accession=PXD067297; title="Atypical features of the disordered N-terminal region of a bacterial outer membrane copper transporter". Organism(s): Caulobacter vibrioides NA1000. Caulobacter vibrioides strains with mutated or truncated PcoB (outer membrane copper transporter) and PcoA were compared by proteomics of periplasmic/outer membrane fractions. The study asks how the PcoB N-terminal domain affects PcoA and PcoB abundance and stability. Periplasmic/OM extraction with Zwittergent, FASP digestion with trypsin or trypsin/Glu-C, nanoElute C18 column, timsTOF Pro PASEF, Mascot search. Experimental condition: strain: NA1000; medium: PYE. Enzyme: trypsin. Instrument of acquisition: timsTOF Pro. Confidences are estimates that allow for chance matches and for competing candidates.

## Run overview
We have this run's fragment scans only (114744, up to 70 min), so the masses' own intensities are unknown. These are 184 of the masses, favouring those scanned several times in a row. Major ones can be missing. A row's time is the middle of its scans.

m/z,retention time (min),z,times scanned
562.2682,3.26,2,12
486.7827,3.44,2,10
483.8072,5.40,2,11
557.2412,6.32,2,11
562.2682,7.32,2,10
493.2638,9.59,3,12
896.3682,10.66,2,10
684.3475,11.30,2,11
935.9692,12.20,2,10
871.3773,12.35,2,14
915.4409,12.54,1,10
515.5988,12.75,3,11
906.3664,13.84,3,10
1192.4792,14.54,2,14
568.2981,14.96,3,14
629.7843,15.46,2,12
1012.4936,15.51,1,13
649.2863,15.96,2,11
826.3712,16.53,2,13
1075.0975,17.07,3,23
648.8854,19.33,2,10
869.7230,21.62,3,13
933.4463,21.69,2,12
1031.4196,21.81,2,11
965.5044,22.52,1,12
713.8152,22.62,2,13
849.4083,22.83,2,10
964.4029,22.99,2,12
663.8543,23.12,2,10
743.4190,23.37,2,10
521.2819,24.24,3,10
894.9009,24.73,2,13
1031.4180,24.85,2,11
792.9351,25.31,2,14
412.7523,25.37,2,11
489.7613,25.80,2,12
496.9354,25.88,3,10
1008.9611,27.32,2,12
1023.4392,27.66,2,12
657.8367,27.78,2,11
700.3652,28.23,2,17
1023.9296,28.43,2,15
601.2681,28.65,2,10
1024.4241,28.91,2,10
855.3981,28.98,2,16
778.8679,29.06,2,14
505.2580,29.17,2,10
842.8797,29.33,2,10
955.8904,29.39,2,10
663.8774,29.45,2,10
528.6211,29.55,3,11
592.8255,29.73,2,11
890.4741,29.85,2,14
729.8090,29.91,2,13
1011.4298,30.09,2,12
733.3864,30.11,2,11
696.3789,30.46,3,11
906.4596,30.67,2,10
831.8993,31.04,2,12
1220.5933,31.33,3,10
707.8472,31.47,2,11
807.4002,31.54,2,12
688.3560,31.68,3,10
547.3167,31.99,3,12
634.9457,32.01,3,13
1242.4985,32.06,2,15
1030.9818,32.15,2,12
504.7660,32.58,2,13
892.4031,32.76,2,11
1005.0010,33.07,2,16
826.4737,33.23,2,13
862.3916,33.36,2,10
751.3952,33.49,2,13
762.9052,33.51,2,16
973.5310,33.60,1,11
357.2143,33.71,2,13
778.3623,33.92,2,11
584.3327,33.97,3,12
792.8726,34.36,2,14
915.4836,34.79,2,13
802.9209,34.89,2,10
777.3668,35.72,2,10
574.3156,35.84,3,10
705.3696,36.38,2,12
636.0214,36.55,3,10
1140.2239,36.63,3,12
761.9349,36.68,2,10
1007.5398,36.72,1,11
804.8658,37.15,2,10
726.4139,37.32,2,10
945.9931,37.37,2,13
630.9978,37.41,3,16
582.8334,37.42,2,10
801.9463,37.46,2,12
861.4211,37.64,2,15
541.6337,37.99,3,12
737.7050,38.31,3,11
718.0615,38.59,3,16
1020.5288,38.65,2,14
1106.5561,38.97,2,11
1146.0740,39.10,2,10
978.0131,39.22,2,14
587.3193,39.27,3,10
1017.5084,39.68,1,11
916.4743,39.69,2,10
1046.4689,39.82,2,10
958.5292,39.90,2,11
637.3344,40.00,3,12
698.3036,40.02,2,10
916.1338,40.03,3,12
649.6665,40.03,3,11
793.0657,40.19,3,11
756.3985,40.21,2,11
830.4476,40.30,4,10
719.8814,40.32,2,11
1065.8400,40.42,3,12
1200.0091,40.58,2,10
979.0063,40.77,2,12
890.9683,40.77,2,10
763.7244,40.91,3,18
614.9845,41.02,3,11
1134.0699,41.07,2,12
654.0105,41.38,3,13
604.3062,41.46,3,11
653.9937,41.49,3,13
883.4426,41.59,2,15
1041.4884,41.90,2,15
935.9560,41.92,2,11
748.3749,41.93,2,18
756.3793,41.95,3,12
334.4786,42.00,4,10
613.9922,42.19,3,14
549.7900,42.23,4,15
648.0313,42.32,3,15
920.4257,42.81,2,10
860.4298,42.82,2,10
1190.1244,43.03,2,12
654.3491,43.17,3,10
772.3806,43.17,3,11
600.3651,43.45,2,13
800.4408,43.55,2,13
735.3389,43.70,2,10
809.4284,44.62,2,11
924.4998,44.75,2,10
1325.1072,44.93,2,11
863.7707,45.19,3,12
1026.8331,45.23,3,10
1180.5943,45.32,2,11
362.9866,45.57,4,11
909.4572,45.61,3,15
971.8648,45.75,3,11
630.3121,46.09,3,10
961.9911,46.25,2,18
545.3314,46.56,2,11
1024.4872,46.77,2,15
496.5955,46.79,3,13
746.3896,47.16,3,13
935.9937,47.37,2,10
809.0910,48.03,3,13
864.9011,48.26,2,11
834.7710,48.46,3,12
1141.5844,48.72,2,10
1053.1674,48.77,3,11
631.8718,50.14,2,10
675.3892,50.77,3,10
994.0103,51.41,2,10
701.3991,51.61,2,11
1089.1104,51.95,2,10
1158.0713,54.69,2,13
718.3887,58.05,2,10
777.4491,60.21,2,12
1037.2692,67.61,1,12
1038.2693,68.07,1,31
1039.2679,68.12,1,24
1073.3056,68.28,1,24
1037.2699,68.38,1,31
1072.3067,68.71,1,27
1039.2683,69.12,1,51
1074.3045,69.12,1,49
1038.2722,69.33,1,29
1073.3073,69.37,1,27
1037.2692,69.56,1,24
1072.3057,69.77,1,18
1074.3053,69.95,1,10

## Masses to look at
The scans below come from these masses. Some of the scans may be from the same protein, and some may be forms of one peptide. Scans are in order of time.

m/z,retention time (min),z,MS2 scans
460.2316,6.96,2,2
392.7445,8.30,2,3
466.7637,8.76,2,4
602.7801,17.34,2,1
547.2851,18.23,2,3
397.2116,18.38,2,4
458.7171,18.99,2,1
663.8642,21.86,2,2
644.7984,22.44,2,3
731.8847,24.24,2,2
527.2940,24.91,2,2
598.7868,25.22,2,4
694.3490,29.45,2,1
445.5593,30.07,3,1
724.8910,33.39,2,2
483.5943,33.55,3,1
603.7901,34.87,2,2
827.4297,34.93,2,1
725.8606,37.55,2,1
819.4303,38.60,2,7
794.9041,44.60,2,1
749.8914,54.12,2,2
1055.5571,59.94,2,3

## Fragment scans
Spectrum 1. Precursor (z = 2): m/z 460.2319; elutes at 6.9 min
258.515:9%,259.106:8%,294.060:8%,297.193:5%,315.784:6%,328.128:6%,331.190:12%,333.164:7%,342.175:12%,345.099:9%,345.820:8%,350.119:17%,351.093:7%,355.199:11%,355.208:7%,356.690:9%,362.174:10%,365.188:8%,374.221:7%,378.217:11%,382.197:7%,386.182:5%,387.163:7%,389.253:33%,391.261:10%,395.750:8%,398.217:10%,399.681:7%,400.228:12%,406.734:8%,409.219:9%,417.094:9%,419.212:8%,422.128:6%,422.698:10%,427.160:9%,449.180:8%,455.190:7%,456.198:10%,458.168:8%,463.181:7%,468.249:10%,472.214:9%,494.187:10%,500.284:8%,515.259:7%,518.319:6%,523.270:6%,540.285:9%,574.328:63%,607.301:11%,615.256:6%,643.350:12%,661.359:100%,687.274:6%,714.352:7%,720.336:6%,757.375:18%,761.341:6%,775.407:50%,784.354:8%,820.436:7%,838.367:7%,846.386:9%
Assigned peaks: 389.253: y3 | 574.328: y5 | 661.359: y6 | 331.190: y6^2+ | 775.407: y7 | 259.106: b3 | 500.284: y4-NH3 | 643.350: y6-H2O | 328.128: b4-H2O | 387.163: int. NSGQ
Hits: {"GSNSGQTLR": "99%"}
Source protein: DnaJ-class molecular chaperone (CCNA_02860, A0A0H3CBN0)

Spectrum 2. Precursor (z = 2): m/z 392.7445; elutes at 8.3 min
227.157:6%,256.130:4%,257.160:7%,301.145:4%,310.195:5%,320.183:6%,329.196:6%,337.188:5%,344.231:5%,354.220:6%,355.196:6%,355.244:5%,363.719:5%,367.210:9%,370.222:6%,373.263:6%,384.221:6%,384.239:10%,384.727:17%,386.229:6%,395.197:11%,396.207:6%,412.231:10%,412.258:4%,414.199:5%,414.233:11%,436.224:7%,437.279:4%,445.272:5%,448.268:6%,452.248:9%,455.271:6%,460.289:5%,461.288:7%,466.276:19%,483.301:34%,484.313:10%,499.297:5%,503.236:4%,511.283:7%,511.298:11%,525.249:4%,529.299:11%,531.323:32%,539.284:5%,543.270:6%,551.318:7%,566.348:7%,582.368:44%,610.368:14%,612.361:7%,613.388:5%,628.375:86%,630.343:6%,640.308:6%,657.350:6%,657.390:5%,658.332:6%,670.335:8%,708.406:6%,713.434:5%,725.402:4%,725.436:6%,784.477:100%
Assigned peaks: 373.263: y3 | 460.289: y4 | 531.323: y5 | 628.375: y6 | 412.231: b4 | 511.298: b5 | 610.368: b6 | 257.160: y2-NH3 | 355.244: y3-H2O | 395.197: b4-NH3 | 384.239: a4 | 483.301: a5 | 784.477: precursor | 256.130: int. PAS | 355.196: int. PASV
Hits: {"RPASVVR": "99%"}
Source protein: O-antigen polymerase (CCNA_00470, A0A0H3C4R6)

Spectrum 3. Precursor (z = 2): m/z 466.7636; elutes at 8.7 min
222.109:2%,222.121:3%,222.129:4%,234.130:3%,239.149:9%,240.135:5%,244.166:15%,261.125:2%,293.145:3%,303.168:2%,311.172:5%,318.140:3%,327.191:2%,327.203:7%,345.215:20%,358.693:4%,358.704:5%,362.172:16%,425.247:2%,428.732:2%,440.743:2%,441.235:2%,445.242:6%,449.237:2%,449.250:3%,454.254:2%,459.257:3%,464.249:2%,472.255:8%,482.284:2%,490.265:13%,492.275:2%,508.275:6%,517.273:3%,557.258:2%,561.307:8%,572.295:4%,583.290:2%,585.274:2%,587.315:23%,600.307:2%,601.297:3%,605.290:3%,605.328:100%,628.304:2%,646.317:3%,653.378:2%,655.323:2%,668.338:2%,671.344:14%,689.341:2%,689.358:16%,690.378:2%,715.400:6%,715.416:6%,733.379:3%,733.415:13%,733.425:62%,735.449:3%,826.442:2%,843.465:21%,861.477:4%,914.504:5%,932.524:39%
Assigned peaks: 244.166: y2 | 345.215: y3 | 508.275: y4 | 605.328: y5 | 303.168: y5^2+ | 733.425: y6 | 861.477: y7 | 425.247: b4 | 689.358: b6 | 327.203: y3-H2O | 490.265: y4-H2O | 587.315: y5-H2O | 715.416: y6-H2O | 358.704: y6-NH3^2+ | 843.465: y7-H2O | 311.172: b3-NH3 | 671.344: b6-H2O | 932.524: precursor | 261.125: int. PY | 362.172: int. PYT | 517.273: int. QKPY
Hits: {"AQKPYTPK": "99%"}
Source protein: DnaJ-class molecular chaperone (CCNA_02860, A0A0H3CBN0)

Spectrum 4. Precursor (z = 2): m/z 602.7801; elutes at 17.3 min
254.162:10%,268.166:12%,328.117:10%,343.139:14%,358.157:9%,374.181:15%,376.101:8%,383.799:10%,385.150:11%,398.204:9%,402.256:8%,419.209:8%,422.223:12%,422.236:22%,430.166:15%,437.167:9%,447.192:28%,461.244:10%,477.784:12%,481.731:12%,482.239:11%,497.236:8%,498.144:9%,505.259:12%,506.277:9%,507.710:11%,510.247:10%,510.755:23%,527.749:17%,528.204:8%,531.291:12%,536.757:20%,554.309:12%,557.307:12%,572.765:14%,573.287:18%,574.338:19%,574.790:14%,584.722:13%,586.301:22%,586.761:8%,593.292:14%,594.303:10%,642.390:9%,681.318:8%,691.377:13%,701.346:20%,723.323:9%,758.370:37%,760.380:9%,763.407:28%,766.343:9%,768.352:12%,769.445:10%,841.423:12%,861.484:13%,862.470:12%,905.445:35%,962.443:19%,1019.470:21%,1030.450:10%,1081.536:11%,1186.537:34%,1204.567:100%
Assigned peaks: 573.287: y5 | 701.346: y6 | 758.370: y7 | 905.445: y8 | 962.443: y9 | 481.731: y9^2+ | 1019.470: y10 | 510.247: y10^2+ | 447.192: b5 | 1030.450: b11 | 430.166: b5-NH3
Hits: {"NAGGFGQGGFHR": "99%"}
Source protein: DnaJ-class molecular chaperone (CCNA_02860, A0A0H3CBN0)

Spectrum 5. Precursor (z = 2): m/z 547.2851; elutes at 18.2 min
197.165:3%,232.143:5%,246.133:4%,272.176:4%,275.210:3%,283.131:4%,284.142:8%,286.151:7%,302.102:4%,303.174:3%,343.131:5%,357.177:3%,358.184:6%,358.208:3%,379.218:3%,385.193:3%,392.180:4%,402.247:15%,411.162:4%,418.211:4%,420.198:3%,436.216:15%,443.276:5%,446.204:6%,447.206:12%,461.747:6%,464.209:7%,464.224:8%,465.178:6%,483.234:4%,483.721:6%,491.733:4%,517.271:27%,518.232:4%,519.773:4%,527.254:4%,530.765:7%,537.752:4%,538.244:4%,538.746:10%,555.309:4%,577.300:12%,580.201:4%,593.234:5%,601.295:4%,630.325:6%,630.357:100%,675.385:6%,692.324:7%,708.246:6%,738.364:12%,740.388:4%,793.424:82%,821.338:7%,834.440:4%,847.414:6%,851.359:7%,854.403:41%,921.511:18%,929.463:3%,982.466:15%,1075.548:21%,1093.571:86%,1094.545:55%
Assigned peaks: 232.143: y2 | 303.174: y3 | 402.247: y4 | 517.271: y5 | 630.357: y6 | 793.424: y7 | 921.511: y8 | 464.209: b4 | 577.300: b5 | 692.324: b6 | 286.151: y3-NH3 | 446.204: b4-H2O | 436.216: a4 | 392.180: int. YID
Hits: {"GDKYIDVAGR": "99%"}
Source protein: Glutamate--cysteine ligase (CCNA_03527, A0A0H3CDJ0)

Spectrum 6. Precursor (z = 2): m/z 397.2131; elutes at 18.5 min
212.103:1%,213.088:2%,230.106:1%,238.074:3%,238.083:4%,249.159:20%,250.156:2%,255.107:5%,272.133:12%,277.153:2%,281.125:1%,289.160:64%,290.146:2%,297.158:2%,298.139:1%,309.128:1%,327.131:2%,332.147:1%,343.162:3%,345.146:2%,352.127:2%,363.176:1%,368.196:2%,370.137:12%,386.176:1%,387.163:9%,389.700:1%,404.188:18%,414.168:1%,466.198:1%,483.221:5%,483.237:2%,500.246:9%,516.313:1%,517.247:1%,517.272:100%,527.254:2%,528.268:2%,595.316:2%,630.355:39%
Assigned peaks: 517.272: y5 | 630.355: y6 | 277.153: b2 | 500.246: y5-NH3 | 249.159: a2 | 343.162: int. DVAG
Hits: {"YIDVAGR": "50%"}
Source protein: Glutamate--cysteine ligase (CCNA_03527, A0A0H3CDJ0), if the peptide is right

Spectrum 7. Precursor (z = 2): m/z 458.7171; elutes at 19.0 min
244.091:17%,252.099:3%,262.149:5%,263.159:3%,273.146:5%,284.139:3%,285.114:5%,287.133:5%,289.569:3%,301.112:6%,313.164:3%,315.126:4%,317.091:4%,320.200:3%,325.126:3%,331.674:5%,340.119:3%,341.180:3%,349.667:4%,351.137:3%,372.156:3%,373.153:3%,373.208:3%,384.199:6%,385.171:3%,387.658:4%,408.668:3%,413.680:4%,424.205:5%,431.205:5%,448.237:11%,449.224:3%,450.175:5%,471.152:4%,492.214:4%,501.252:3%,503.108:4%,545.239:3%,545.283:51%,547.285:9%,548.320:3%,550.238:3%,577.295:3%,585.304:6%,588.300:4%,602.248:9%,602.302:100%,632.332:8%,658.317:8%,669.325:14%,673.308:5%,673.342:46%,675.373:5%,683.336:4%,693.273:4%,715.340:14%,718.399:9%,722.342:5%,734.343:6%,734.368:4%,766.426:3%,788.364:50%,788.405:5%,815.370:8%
Assigned peaks: 262.149: y2 | 448.237: y3 | 545.283: y4 | 273.146: y4^2+ | 602.302: y5 | 673.342: y6 | 788.364: y7 | 244.091: b3 | 315.126: b4 | 372.156: b5 | 431.205: y3-NH3 | 287.133: a4 | 284.139: int. PW
Hits: {"GADAGPWSR": "99%"}
Source protein: Glutamate--cysteine ligase (CCNA_03527, A0A0H3CDJ0)

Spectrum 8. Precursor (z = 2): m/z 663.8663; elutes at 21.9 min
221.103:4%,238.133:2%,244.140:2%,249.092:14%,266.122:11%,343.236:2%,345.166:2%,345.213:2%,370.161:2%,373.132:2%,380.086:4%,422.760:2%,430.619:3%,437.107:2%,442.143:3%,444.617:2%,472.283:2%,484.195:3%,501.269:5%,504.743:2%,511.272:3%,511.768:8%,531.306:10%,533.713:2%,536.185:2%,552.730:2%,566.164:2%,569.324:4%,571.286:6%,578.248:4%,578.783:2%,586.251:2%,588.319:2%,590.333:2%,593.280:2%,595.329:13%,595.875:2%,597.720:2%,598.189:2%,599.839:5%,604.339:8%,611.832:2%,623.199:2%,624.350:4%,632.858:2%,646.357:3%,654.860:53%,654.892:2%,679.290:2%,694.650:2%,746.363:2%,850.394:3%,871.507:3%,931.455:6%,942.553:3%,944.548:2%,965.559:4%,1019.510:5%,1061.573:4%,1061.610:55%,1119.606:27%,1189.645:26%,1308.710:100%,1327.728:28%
Assigned peaks: 501.269: y5 | 1061.610: y10 | 531.306: y10^2+ | 599.839: y11^2+ | 266.122: b2 | 604.339: b11^2+ | 345.166: b3-H2O | 1119.606: b10-NH3 | 1189.645: b11-H2O | 595.329: b11-H2O^2+ | 238.133: a2 | 654.860: precursor-H2O^2+
Hits: {"QHPPRPLPNVAT": "90%"}
Source protein: O-antigen polymerase (CCNA_00470, A0A0H3C4R6)

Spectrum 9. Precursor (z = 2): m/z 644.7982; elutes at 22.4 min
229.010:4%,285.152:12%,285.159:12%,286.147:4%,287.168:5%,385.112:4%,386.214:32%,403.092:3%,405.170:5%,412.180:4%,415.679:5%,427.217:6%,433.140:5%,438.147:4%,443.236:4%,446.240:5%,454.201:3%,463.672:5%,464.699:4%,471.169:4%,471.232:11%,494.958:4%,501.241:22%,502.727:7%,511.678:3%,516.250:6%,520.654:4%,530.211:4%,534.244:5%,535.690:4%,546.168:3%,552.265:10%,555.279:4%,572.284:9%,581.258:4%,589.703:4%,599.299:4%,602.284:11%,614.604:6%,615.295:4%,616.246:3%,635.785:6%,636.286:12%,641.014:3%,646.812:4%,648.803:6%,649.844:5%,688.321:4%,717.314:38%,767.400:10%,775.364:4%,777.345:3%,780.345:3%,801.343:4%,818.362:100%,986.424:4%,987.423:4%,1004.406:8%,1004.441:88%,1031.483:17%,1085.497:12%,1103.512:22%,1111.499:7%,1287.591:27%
Assigned peaks: 386.214: y3 | 501.241: y4 | 602.284: y5 | 717.314: y6 | 818.362: y7 | 1004.441: y8 | 502.727: y8^2+ | 1103.512: y9 | 552.265: y9^2+ | 285.159: b3 | 471.232: b4 | 572.284: b5 | 801.343: y7-NH3 | 986.424: y8-H2O | 987.423: y8-NH3 | 1085.497: y9-H2O | 454.201: b4-NH3 | 443.236: a4 | 635.785: precursor-H2O^2+ | 636.286: precursor-NH3^2+
Hits: {"ANVWTDTDPNR": "99%"}
Source protein: Glutamate--cysteine ligase (CCNA_03527, A0A0H3CDJ0)

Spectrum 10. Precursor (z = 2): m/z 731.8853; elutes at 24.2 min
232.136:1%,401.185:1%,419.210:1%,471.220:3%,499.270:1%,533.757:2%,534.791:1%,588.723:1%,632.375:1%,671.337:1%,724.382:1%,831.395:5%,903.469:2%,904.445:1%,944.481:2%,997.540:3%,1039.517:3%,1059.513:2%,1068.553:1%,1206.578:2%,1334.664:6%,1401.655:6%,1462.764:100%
Assigned peaks: 831.395: y8 | 944.481: y9 | 1059.513: y10 | 1206.578: y11 | 1334.664: y12 | 632.375: b5 | 401.185: y4-NH3 | 1462.764: precursor
Hits: {"KKFDLGQIDADGR": "90%"}
Source protein: DnaJ-class molecular chaperone (CCNA_02860, A0A0H3CBN0)

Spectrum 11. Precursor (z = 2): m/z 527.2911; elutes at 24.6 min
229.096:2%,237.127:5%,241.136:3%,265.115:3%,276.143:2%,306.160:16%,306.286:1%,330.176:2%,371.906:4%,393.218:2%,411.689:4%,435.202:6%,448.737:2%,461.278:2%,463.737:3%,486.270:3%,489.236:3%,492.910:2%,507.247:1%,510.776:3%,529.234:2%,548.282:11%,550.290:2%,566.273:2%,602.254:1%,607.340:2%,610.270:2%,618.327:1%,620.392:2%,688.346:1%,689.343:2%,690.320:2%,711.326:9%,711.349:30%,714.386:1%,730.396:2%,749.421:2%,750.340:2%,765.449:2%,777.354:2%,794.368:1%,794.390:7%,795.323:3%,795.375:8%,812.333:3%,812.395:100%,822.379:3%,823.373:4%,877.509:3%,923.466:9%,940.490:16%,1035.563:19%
Assigned peaks: 306.160: y2 | 435.202: y3 | 548.282: y4 | 711.349: y5 | 812.395: y6 | 940.490: y7 | 794.390: y6-H2O | 795.375: y6-NH3 | 923.466: y7-NH3 | 507.247: int. TYLE
Hits: {"LKTYLEMR": "99%"}
Source protein: Glutamate--cysteine ligase (CCNA_03527, A0A0H3CDJ0)

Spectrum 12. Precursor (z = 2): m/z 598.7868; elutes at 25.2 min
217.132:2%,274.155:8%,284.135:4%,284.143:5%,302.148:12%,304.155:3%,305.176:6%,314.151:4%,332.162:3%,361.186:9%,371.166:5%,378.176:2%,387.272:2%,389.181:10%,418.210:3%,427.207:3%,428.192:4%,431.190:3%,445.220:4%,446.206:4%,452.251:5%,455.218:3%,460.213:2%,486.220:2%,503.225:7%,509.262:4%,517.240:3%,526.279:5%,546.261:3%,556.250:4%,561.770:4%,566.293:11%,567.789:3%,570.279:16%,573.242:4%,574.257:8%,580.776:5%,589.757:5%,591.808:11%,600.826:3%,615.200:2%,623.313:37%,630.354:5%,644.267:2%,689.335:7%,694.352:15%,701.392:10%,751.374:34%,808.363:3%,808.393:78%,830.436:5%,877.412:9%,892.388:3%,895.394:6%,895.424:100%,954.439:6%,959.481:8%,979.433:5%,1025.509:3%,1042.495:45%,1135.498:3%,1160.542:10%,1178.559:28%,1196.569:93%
Assigned peaks: 305.176: y3 | 452.251: y4 | 566.293: y6 | 623.313: y7 | 694.352: y8 | 751.374: y9 | 808.393: y10 | 895.424: y11 | 1042.495: y12 | 570.279: y13^2+ | 302.148: b3 | 389.181: b4 | 446.206: b5 | 503.225: b6 | 574.257: b7 | 892.388: b11 | 979.433: b12 | 877.412: y11-H2O | 561.770: y13-NH3^2+ | 284.143: b3-H2O | 371.166: b4-H2O | 428.192: b5-H2O | 556.250: b7-H2O | 274.155: a3 | 361.186: a4 | 418.210: a5 | 1196.569: precursor | 314.151: int. PFS-H2O | 332.162: int. PFS | 517.240: int. PFSGGA
Hits: {"GPFSGGAGGGFSAK": "99%"}
Source protein: DnaJ-class molecular chaperone (CCNA_02860, A0A0H3CBN0)

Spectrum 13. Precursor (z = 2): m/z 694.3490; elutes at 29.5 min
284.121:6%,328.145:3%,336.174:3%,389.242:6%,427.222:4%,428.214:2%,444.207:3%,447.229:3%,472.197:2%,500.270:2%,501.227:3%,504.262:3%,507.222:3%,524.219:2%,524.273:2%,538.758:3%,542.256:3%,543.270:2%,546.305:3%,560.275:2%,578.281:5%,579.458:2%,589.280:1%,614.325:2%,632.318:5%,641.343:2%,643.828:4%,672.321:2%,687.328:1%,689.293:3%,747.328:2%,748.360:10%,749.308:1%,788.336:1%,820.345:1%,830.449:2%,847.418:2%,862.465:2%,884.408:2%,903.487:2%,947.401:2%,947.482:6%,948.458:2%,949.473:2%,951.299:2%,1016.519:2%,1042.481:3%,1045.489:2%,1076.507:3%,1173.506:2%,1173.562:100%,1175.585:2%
Assigned peaks: 389.242: y3 | 504.262: y4 | 632.318: y5 | 947.482: y8 | 1076.507: y9 | 538.758: y9^2+ | 1173.562: y10 | 643.828: y11^2+ | 641.343: b6 | 614.325: y5-H2O | 578.281: y10-H2O^2+ | 524.273: b5-H2O | 444.207: int. TVDQ
Hits: {"TLPETVDQDLEK": "99%"}
Source protein: DnaJ-class molecular chaperone (CCNA_02860, A0A0H3CBN0)

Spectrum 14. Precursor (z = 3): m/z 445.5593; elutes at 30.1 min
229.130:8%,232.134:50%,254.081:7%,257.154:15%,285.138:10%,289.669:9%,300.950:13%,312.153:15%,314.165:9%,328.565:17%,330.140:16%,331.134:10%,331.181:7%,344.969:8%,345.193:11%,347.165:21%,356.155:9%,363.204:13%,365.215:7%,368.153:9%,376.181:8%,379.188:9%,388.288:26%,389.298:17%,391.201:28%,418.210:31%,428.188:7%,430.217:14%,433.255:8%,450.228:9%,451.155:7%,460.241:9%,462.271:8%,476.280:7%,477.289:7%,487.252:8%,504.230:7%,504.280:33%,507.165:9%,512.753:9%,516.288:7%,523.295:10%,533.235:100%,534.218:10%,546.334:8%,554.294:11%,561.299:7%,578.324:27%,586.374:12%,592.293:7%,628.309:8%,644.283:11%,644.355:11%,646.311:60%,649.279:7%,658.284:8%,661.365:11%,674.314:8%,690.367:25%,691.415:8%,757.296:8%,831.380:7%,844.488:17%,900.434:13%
Assigned peaks: 347.165: y3 | 418.210: y4 | 533.235: y5 | 646.311: y6 | 831.380: y8 | 391.201: b3 | 504.280: b4 | 561.299: b5 | 330.140: y3-NH3 | 628.309: y6-H2O | 487.252: b4-NH3 | 900.434: b8-NH3 | 450.228: b8-H2O^2+ | 363.204: a3
Hits: {"KFDLGQIDADGR": "99%"}
Source protein: DnaJ-class molecular chaperone (CCNA_02860, A0A0H3CBN0)

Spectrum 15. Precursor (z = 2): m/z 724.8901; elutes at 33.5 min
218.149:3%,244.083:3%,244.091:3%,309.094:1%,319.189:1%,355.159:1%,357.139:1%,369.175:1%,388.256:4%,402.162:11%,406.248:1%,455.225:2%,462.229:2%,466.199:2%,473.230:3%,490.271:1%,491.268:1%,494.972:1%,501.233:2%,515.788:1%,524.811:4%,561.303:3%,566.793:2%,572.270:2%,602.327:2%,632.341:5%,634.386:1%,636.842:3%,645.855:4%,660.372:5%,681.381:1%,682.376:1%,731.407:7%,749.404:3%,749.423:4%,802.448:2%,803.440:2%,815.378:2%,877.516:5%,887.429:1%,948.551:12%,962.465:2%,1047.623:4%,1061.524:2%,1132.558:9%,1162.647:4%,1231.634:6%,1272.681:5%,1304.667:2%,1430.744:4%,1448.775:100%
Assigned peaks: 218.149: y2 | 388.256: y4 | 634.386: y6 | 749.423: y7 | 877.516: y8 | 948.551: y9 | 1047.623: y10 | 1162.647: y11 | 645.855: y12^2+ | 681.381: y13^2+ | 402.162: b4 | 501.233: b5 | 572.270: b6 | 815.378: b8 | 962.465: b9 | 1061.524: b10 | 1132.558: b11 | 566.793: b11^2+ | 1231.634: b12 | 731.407: y7-H2O | 1272.681: y12-H2O | 636.842: y12-H2O^2+ | 1448.775: precursor
Hits: {"SAQDVAKDFVAVAK": "99%"}
Source protein: Glutamate--cysteine ligase (CCNA_03527, A0A0H3CDJ0)

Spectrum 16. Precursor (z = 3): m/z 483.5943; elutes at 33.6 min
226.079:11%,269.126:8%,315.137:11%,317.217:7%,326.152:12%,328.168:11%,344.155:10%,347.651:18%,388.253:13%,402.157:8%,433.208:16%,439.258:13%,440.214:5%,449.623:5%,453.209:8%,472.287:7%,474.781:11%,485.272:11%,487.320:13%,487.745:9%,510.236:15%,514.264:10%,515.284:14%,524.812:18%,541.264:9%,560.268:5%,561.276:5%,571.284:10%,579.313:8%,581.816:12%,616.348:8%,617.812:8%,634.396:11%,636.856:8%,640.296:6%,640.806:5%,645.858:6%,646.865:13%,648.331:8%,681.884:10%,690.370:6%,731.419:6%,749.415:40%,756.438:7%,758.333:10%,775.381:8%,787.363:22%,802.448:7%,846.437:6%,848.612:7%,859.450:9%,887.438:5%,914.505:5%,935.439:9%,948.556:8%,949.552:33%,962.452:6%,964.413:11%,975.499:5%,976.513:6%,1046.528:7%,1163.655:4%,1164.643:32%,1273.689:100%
The same neutral mass as scan 15, at another charge and at about the same time. Recurring here: scan 15's b4, b9, y4, y6, y7, y9 and y12^2+.
Assigned peaks: 317.217: y3 | 388.253: y4 | 487.320: y5 | 634.396: y6 | 749.415: y7 | 439.258: y8^2+ | 948.556: y9 | 474.781: y9^2+ | 581.816: y11^2+ | 645.858: y12^2+ | 402.157: b4 | 962.452: b9 | 731.419: y7-H2O | 1273.689: y12-NH3 | 636.856: y12-H2O^2+ | 269.126: b3-H2O | 433.208: int. DFVA
Hits: {"SAQDVAKDFVAVAK": "99%"}
Source protein: Glutamate--cysteine ligase (CCNA_03527, A0A0H3CDJ0)

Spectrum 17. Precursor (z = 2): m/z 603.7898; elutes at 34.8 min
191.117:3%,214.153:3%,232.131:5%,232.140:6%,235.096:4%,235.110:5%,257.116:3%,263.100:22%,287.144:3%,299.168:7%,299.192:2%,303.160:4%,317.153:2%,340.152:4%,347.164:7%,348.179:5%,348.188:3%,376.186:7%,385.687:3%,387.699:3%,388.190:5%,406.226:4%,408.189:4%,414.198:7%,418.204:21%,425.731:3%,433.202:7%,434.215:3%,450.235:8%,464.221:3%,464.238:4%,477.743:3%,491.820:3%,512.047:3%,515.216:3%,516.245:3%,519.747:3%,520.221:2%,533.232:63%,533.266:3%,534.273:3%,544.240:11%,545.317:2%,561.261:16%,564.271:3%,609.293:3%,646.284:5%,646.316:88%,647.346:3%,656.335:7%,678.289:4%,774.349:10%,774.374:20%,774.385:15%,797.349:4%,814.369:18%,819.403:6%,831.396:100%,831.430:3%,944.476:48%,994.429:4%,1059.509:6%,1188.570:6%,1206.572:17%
Against scan 14, the neutral mass is about 128.09 Da lighter. Shared peaks include that scan's y3, y4, y5, y6 and y8. Shifted by that mass: scan 14's b4 to 376.186 (b3 here), b5 to 433.202 (b4 here).
Assigned peaks: 232.140: y2 | 347.164: y3 | 418.204: y4 | 533.232: y5 | 646.316: y6 | 774.374: y7 | 831.396: y8 | 944.476: y9 | 1059.509: y10 | 263.100: b2 | 376.186: b3 | 433.202: b4 | 561.261: b5 | 515.216: y5-H2O | 814.369: y8-NH3 | 464.238: y9-NH3^2+ | 544.240: b5-NH3 | 656.335: b6-H2O | 235.110: a2 | 348.188: a3 | 1206.572: precursor | 299.168: int. LGQ | 414.198: int. DLGQ
Hits: {"FDLGQIDADGR": "99%"}
Source protein: DnaJ-class molecular chaperone (CCNA_02860, A0A0H3CBN0)

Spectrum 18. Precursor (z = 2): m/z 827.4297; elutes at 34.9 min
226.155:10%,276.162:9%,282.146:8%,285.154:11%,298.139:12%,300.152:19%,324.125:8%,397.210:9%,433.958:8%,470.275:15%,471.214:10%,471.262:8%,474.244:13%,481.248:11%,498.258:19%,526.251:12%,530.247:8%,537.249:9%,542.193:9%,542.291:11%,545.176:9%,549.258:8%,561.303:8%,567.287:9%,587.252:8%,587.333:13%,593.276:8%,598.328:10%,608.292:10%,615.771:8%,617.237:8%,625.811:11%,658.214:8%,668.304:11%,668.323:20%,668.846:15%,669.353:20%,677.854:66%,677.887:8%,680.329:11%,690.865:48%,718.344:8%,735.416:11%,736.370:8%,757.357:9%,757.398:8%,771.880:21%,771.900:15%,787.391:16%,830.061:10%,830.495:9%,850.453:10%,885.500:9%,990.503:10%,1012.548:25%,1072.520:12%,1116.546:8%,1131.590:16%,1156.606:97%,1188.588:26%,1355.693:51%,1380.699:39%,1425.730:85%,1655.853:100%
Assigned peaks: 1156.606: y11 | 677.854: y13^2+ | 1425.730: y14 | 300.152: b3 | 397.210: b4 | 498.258: b5 | 226.155: y2-H2O | 668.846: y13-H2O^2+ | 669.353: y13-NH3^2+ | 282.146: b3-H2O | 298.139: int. EAP
Hits: {"VEAPTPDGNVM(+15.99)LAVPK": "90%"}
Source protein: DnaJ-class molecular chaperone (CCNA_02860, A0A0H3CBN0)

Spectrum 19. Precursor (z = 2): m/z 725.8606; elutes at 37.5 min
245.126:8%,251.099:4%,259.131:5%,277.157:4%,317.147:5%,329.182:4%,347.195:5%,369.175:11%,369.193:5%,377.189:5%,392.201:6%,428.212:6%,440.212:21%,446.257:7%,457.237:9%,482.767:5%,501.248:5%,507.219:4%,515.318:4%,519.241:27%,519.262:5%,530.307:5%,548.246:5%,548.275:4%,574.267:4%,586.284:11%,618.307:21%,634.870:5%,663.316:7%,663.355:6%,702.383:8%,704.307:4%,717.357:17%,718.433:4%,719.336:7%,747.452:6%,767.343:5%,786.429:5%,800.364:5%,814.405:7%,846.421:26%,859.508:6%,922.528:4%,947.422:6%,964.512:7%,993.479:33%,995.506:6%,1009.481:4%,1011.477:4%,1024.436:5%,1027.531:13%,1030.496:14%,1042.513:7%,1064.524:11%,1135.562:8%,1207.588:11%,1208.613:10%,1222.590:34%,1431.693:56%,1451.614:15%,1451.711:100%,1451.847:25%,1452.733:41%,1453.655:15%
Assigned peaks: 347.195: y3 | 519.241: y5 | 618.307: y6 | 846.421: y8 | 993.479: y9 | 1064.524: y10 | 1135.562: y11 | 1222.590: y12 | 457.237: b5 | 719.336: b7 | 259.131: y2-NH3 | 329.182: y3-H2O | 369.175: b4-NH3 | 440.212: b5-NH3 | 814.405: b8-H2O
Hits: {"QVSAAFDIVGDAEK at M+1": "90%"}
Source protein: DnaJ-class molecular chaperone (CCNA_02860, A0A0H3CBN0)

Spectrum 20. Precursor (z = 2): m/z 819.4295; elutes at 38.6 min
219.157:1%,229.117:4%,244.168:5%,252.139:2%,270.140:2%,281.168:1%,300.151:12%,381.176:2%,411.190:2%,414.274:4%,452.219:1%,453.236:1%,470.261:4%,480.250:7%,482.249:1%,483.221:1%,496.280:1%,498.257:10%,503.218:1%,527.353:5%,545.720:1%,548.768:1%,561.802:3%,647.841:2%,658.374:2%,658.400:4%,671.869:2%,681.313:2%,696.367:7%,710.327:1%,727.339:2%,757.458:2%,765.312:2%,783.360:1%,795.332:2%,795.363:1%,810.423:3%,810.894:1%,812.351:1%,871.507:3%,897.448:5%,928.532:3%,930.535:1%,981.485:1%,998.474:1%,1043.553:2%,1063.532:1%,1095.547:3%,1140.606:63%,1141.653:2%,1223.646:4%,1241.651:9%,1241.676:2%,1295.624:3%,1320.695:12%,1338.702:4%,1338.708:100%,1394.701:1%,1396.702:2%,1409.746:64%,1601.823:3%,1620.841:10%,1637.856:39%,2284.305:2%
Compared with scan 18, this peptide measures about 16.00 Da lighter. Recurring here: that scan's b3 and b5. Shifted by that mass: that scan's y11 to 1140.606, y14 to 1409.746.
Assigned peaks: 244.168: y2 | 414.274: y4 | 527.353: y5 | 658.400: y6 | 757.458: y7 | 871.507: y8 | 928.532: y9 | 1043.553: y10 | 1140.606: y11 | 1241.651: y12 | 1338.708: y13 | 1409.746: y14 | 229.117: b2 | 300.151: b3 | 498.257: b5 | 710.327: b7 | 1295.624: b13 | 1394.701: b14 | 561.802: y11-H2O^2+ | 1223.646: y12-H2O | 1320.695: y13-H2O | 696.367: y14-H2O^2+ | 480.250: b5-H2O | 470.261: a5 | 810.423: precursor-H2O^2+ | 1637.856: precursor | 411.190: int. PTPD | 483.221: int. PDGNV
Hits: {"VEAPTPDGNVMLAVPK": "99%"}
Source protein: DnaJ-class molecular chaperone (CCNA_02860, A0A0H3CBN0)

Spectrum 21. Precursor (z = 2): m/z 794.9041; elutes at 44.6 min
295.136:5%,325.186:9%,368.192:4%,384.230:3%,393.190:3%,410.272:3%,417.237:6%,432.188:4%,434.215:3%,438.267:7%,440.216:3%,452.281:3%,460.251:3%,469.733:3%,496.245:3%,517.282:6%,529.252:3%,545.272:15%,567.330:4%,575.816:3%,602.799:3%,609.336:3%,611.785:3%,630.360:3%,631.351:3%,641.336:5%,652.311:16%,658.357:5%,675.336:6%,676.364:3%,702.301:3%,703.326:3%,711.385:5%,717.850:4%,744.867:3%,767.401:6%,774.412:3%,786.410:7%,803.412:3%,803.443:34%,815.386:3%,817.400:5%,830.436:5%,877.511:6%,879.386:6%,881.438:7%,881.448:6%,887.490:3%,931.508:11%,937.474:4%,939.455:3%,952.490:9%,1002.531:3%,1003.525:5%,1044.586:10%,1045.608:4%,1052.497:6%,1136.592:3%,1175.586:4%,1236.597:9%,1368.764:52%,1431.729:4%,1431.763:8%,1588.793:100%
Assigned peaks: 675.336: y6 | 774.412: y7 | 887.490: y8 | 1002.531: y9 | 440.216: b5 | 702.301: b7 | 815.386: b8 | 1588.793: precursor
Hits: {"(-17.03)-QVSAAFDIVGDAEKR": "90%"}
Source protein: DnaJ-class molecular chaperone (CCNA_02860, A0A0H3CBN0)
Looks chimeric with: GYPNIIQPTLVMSR/2 at m/z 794.93, with 393.190: y3 | 432.188: b4 | 545.272: b5 | 658.357: b6 | 786.410: b7 | 803.443: y7 | 1044.586: y9 | 1368.764: y12

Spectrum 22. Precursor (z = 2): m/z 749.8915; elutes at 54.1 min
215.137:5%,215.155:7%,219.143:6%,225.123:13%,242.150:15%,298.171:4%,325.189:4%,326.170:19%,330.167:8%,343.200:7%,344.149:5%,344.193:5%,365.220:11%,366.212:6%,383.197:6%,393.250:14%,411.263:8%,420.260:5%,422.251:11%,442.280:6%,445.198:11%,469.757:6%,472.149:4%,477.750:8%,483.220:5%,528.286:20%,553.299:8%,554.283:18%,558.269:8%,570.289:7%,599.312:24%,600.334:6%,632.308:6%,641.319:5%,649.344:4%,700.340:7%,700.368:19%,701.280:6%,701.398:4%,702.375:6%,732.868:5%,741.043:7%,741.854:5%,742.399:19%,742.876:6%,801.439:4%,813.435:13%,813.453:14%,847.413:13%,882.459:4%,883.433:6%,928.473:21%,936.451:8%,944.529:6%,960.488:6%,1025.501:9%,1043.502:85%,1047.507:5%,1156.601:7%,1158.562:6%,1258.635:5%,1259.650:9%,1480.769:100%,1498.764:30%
Assigned peaks: 365.220: y3 | 528.286: y4 | 599.312: y5 | 700.368: y6 | 813.453: y7 | 928.473: y8 | 1043.502: y9 | 1156.601: y10 | 242.150: b2 | 343.200: b3 | 1025.501: y9-H2O | 570.289: y10-NH3^2+ | 225.123: b2-NH3 | 325.189: b3-H2O | 326.170: b3-NH3 | 553.299: b5-H2O | 554.283: b5-NH3 | 882.459: b8-H2O | 883.433: b8-NH3 | 330.167: int. TLD | 344.149: int. LDD
Hits: {"QLTLDDLTAYFAK": "99%"}
Source protein: Glutamate--cysteine ligase (CCNA_03527, A0A0H3CDJ0)

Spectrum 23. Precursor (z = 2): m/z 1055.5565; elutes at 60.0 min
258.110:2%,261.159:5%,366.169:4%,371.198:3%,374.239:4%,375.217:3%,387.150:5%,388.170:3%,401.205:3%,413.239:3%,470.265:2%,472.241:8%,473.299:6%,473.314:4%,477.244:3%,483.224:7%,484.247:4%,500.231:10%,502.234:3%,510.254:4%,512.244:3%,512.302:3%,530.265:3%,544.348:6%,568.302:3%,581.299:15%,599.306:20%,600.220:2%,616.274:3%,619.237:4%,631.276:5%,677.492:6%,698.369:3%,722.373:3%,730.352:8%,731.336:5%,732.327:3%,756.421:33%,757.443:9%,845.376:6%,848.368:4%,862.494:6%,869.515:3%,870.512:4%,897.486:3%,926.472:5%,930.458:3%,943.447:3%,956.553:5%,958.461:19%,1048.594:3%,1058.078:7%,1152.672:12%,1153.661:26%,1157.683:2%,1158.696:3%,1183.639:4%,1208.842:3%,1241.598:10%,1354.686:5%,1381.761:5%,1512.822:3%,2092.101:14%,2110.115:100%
Assigned peaks: 261.159: y3 | 374.239: y4 | 473.314: y5 | 544.348: y6 | 756.421: y8 | 869.515: y9 | 956.553: y10 | 1152.672: y12 | 862.494: y17^2+ | 387.150: b4 | 500.231: b5 | 599.306: b6 | 730.352: b7 | 845.376: b8 | 958.461: b9 | 1241.598: b12 | 1354.686: b13 | 470.265: y10-NH3^2+ | 581.299: b6-H2O | 472.241: a5 | 2110.115: precursor | 258.110: int. GEA | 371.198: int. GEAL | 413.239: int. EALV
Hits: {"EGEALVMDLPVSIPDAVLGGK": "98%"}
Source protein: DnaJ-class molecular chaperone (CCNA_02860, A0A0H3CBN0)

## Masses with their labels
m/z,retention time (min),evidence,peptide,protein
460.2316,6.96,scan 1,GSNSGQTLR,DnaJ-class molecular chaperone (A0A0H3CBN0)
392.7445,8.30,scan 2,RPASVVR,O-antigen polymerase (A0A0H3C4R6)
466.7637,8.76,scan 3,AQKPYTPK,DnaJ-class molecular chaperone (A0A0H3CBN0)
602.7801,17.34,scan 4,NAGGFGQGGFHR,DnaJ-class molecular chaperone (A0A0H3CBN0)
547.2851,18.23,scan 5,GDKYIDVAGR,Glutamate--cysteine ligase (A0A0H3CDJ0)
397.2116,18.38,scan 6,YIDVAGR (only a guess),"Glutamate--cysteine ligase (A0A0H3CDJ0), if the peptide is right"
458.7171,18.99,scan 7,GADAGPWSR,Glutamate--cysteine ligase (A0A0H3CDJ0)
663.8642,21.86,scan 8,QHPPRPLPNVAT,O-antigen polymerase (A0A0H3C4R6)
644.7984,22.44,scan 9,ANVWTDTDPNR,Glutamate--cysteine ligase (A0A0H3CDJ0)
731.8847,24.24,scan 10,KKFDLGQIDADGR,DnaJ-class molecular chaperone (A0A0H3CBN0)
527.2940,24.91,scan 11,LKTYLEMR,Glutamate--cysteine ligase (A0A0H3CDJ0)
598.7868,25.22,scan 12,GPFSGGAGGGFSAK,DnaJ-class molecular chaperone (A0A0H3CBN0)
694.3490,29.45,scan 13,TLPETVDQDLEK,DnaJ-class molecular chaperone (A0A0H3CBN0)
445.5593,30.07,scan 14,KFDLGQIDADGR,DnaJ-class molecular chaperone (A0A0H3CBN0)
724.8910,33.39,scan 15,SAQDVAKDFVAVAK,Glutamate--cysteine ligase (A0A0H3CDJ0)
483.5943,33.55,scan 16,SAQDVAKDFVAVAK,Glutamate--cysteine ligase (A0A0H3CDJ0)
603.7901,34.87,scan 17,FDLGQIDADGR,DnaJ-class molecular chaperone (A0A0H3CBN0)
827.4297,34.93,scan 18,VEAPTPDGNVM(+15.99)LAVPK,DnaJ-class molecular chaperone (A0A0H3CBN0)
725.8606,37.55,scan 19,QVSAAFDIVGDAEK at M+1,DnaJ-class molecular chaperone (A0A0H3CBN0)
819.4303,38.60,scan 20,VEAPTPDGNVMLAVPK,DnaJ-class molecular chaperone (A0A0H3CBN0)
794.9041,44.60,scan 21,(-17.03)-QVSAAFDIVGDAEKR,DnaJ-class molecular chaperone (A0A0H3CBN0)
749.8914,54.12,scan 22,QLTLDDLTAYFAK,Glutamate--cysteine ligase (A0A0H3CDJ0)
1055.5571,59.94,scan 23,EGEALVMDLPVSIPDAVLGGK,DnaJ-class molecular chaperone (A0A0H3CBN0)

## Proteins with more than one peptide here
- Scans 1, 3, 4, 10, 12, 13, 14, 17, 18, 19, 20, 21 and 23: 12 peptides of DnaJ-class molecular chaperone (CCNA_02860, A0A0H3CBN0). These scans cover residues 48-75, 91-102, 130-143, 219-264, 287-298 and 305-312 of its 314 residues.
- Scans 2 and 8: 2 peptides of O-antigen polymerase (CCNA_00470, A0A0H3C4R6). These scans cover residues 429-447 of its 447 residues.
- Scans 5, 7, 9, 11, 15, 16 and 22: 6 peptides of Glutamate--cysteine ligase (CCNA_03527, A0A0H3CDJ0). These scans cover residues 11-23, 226-236, 268-277, 313-329 and 382-395 of its 453 residues. Scan 6 may belong here too.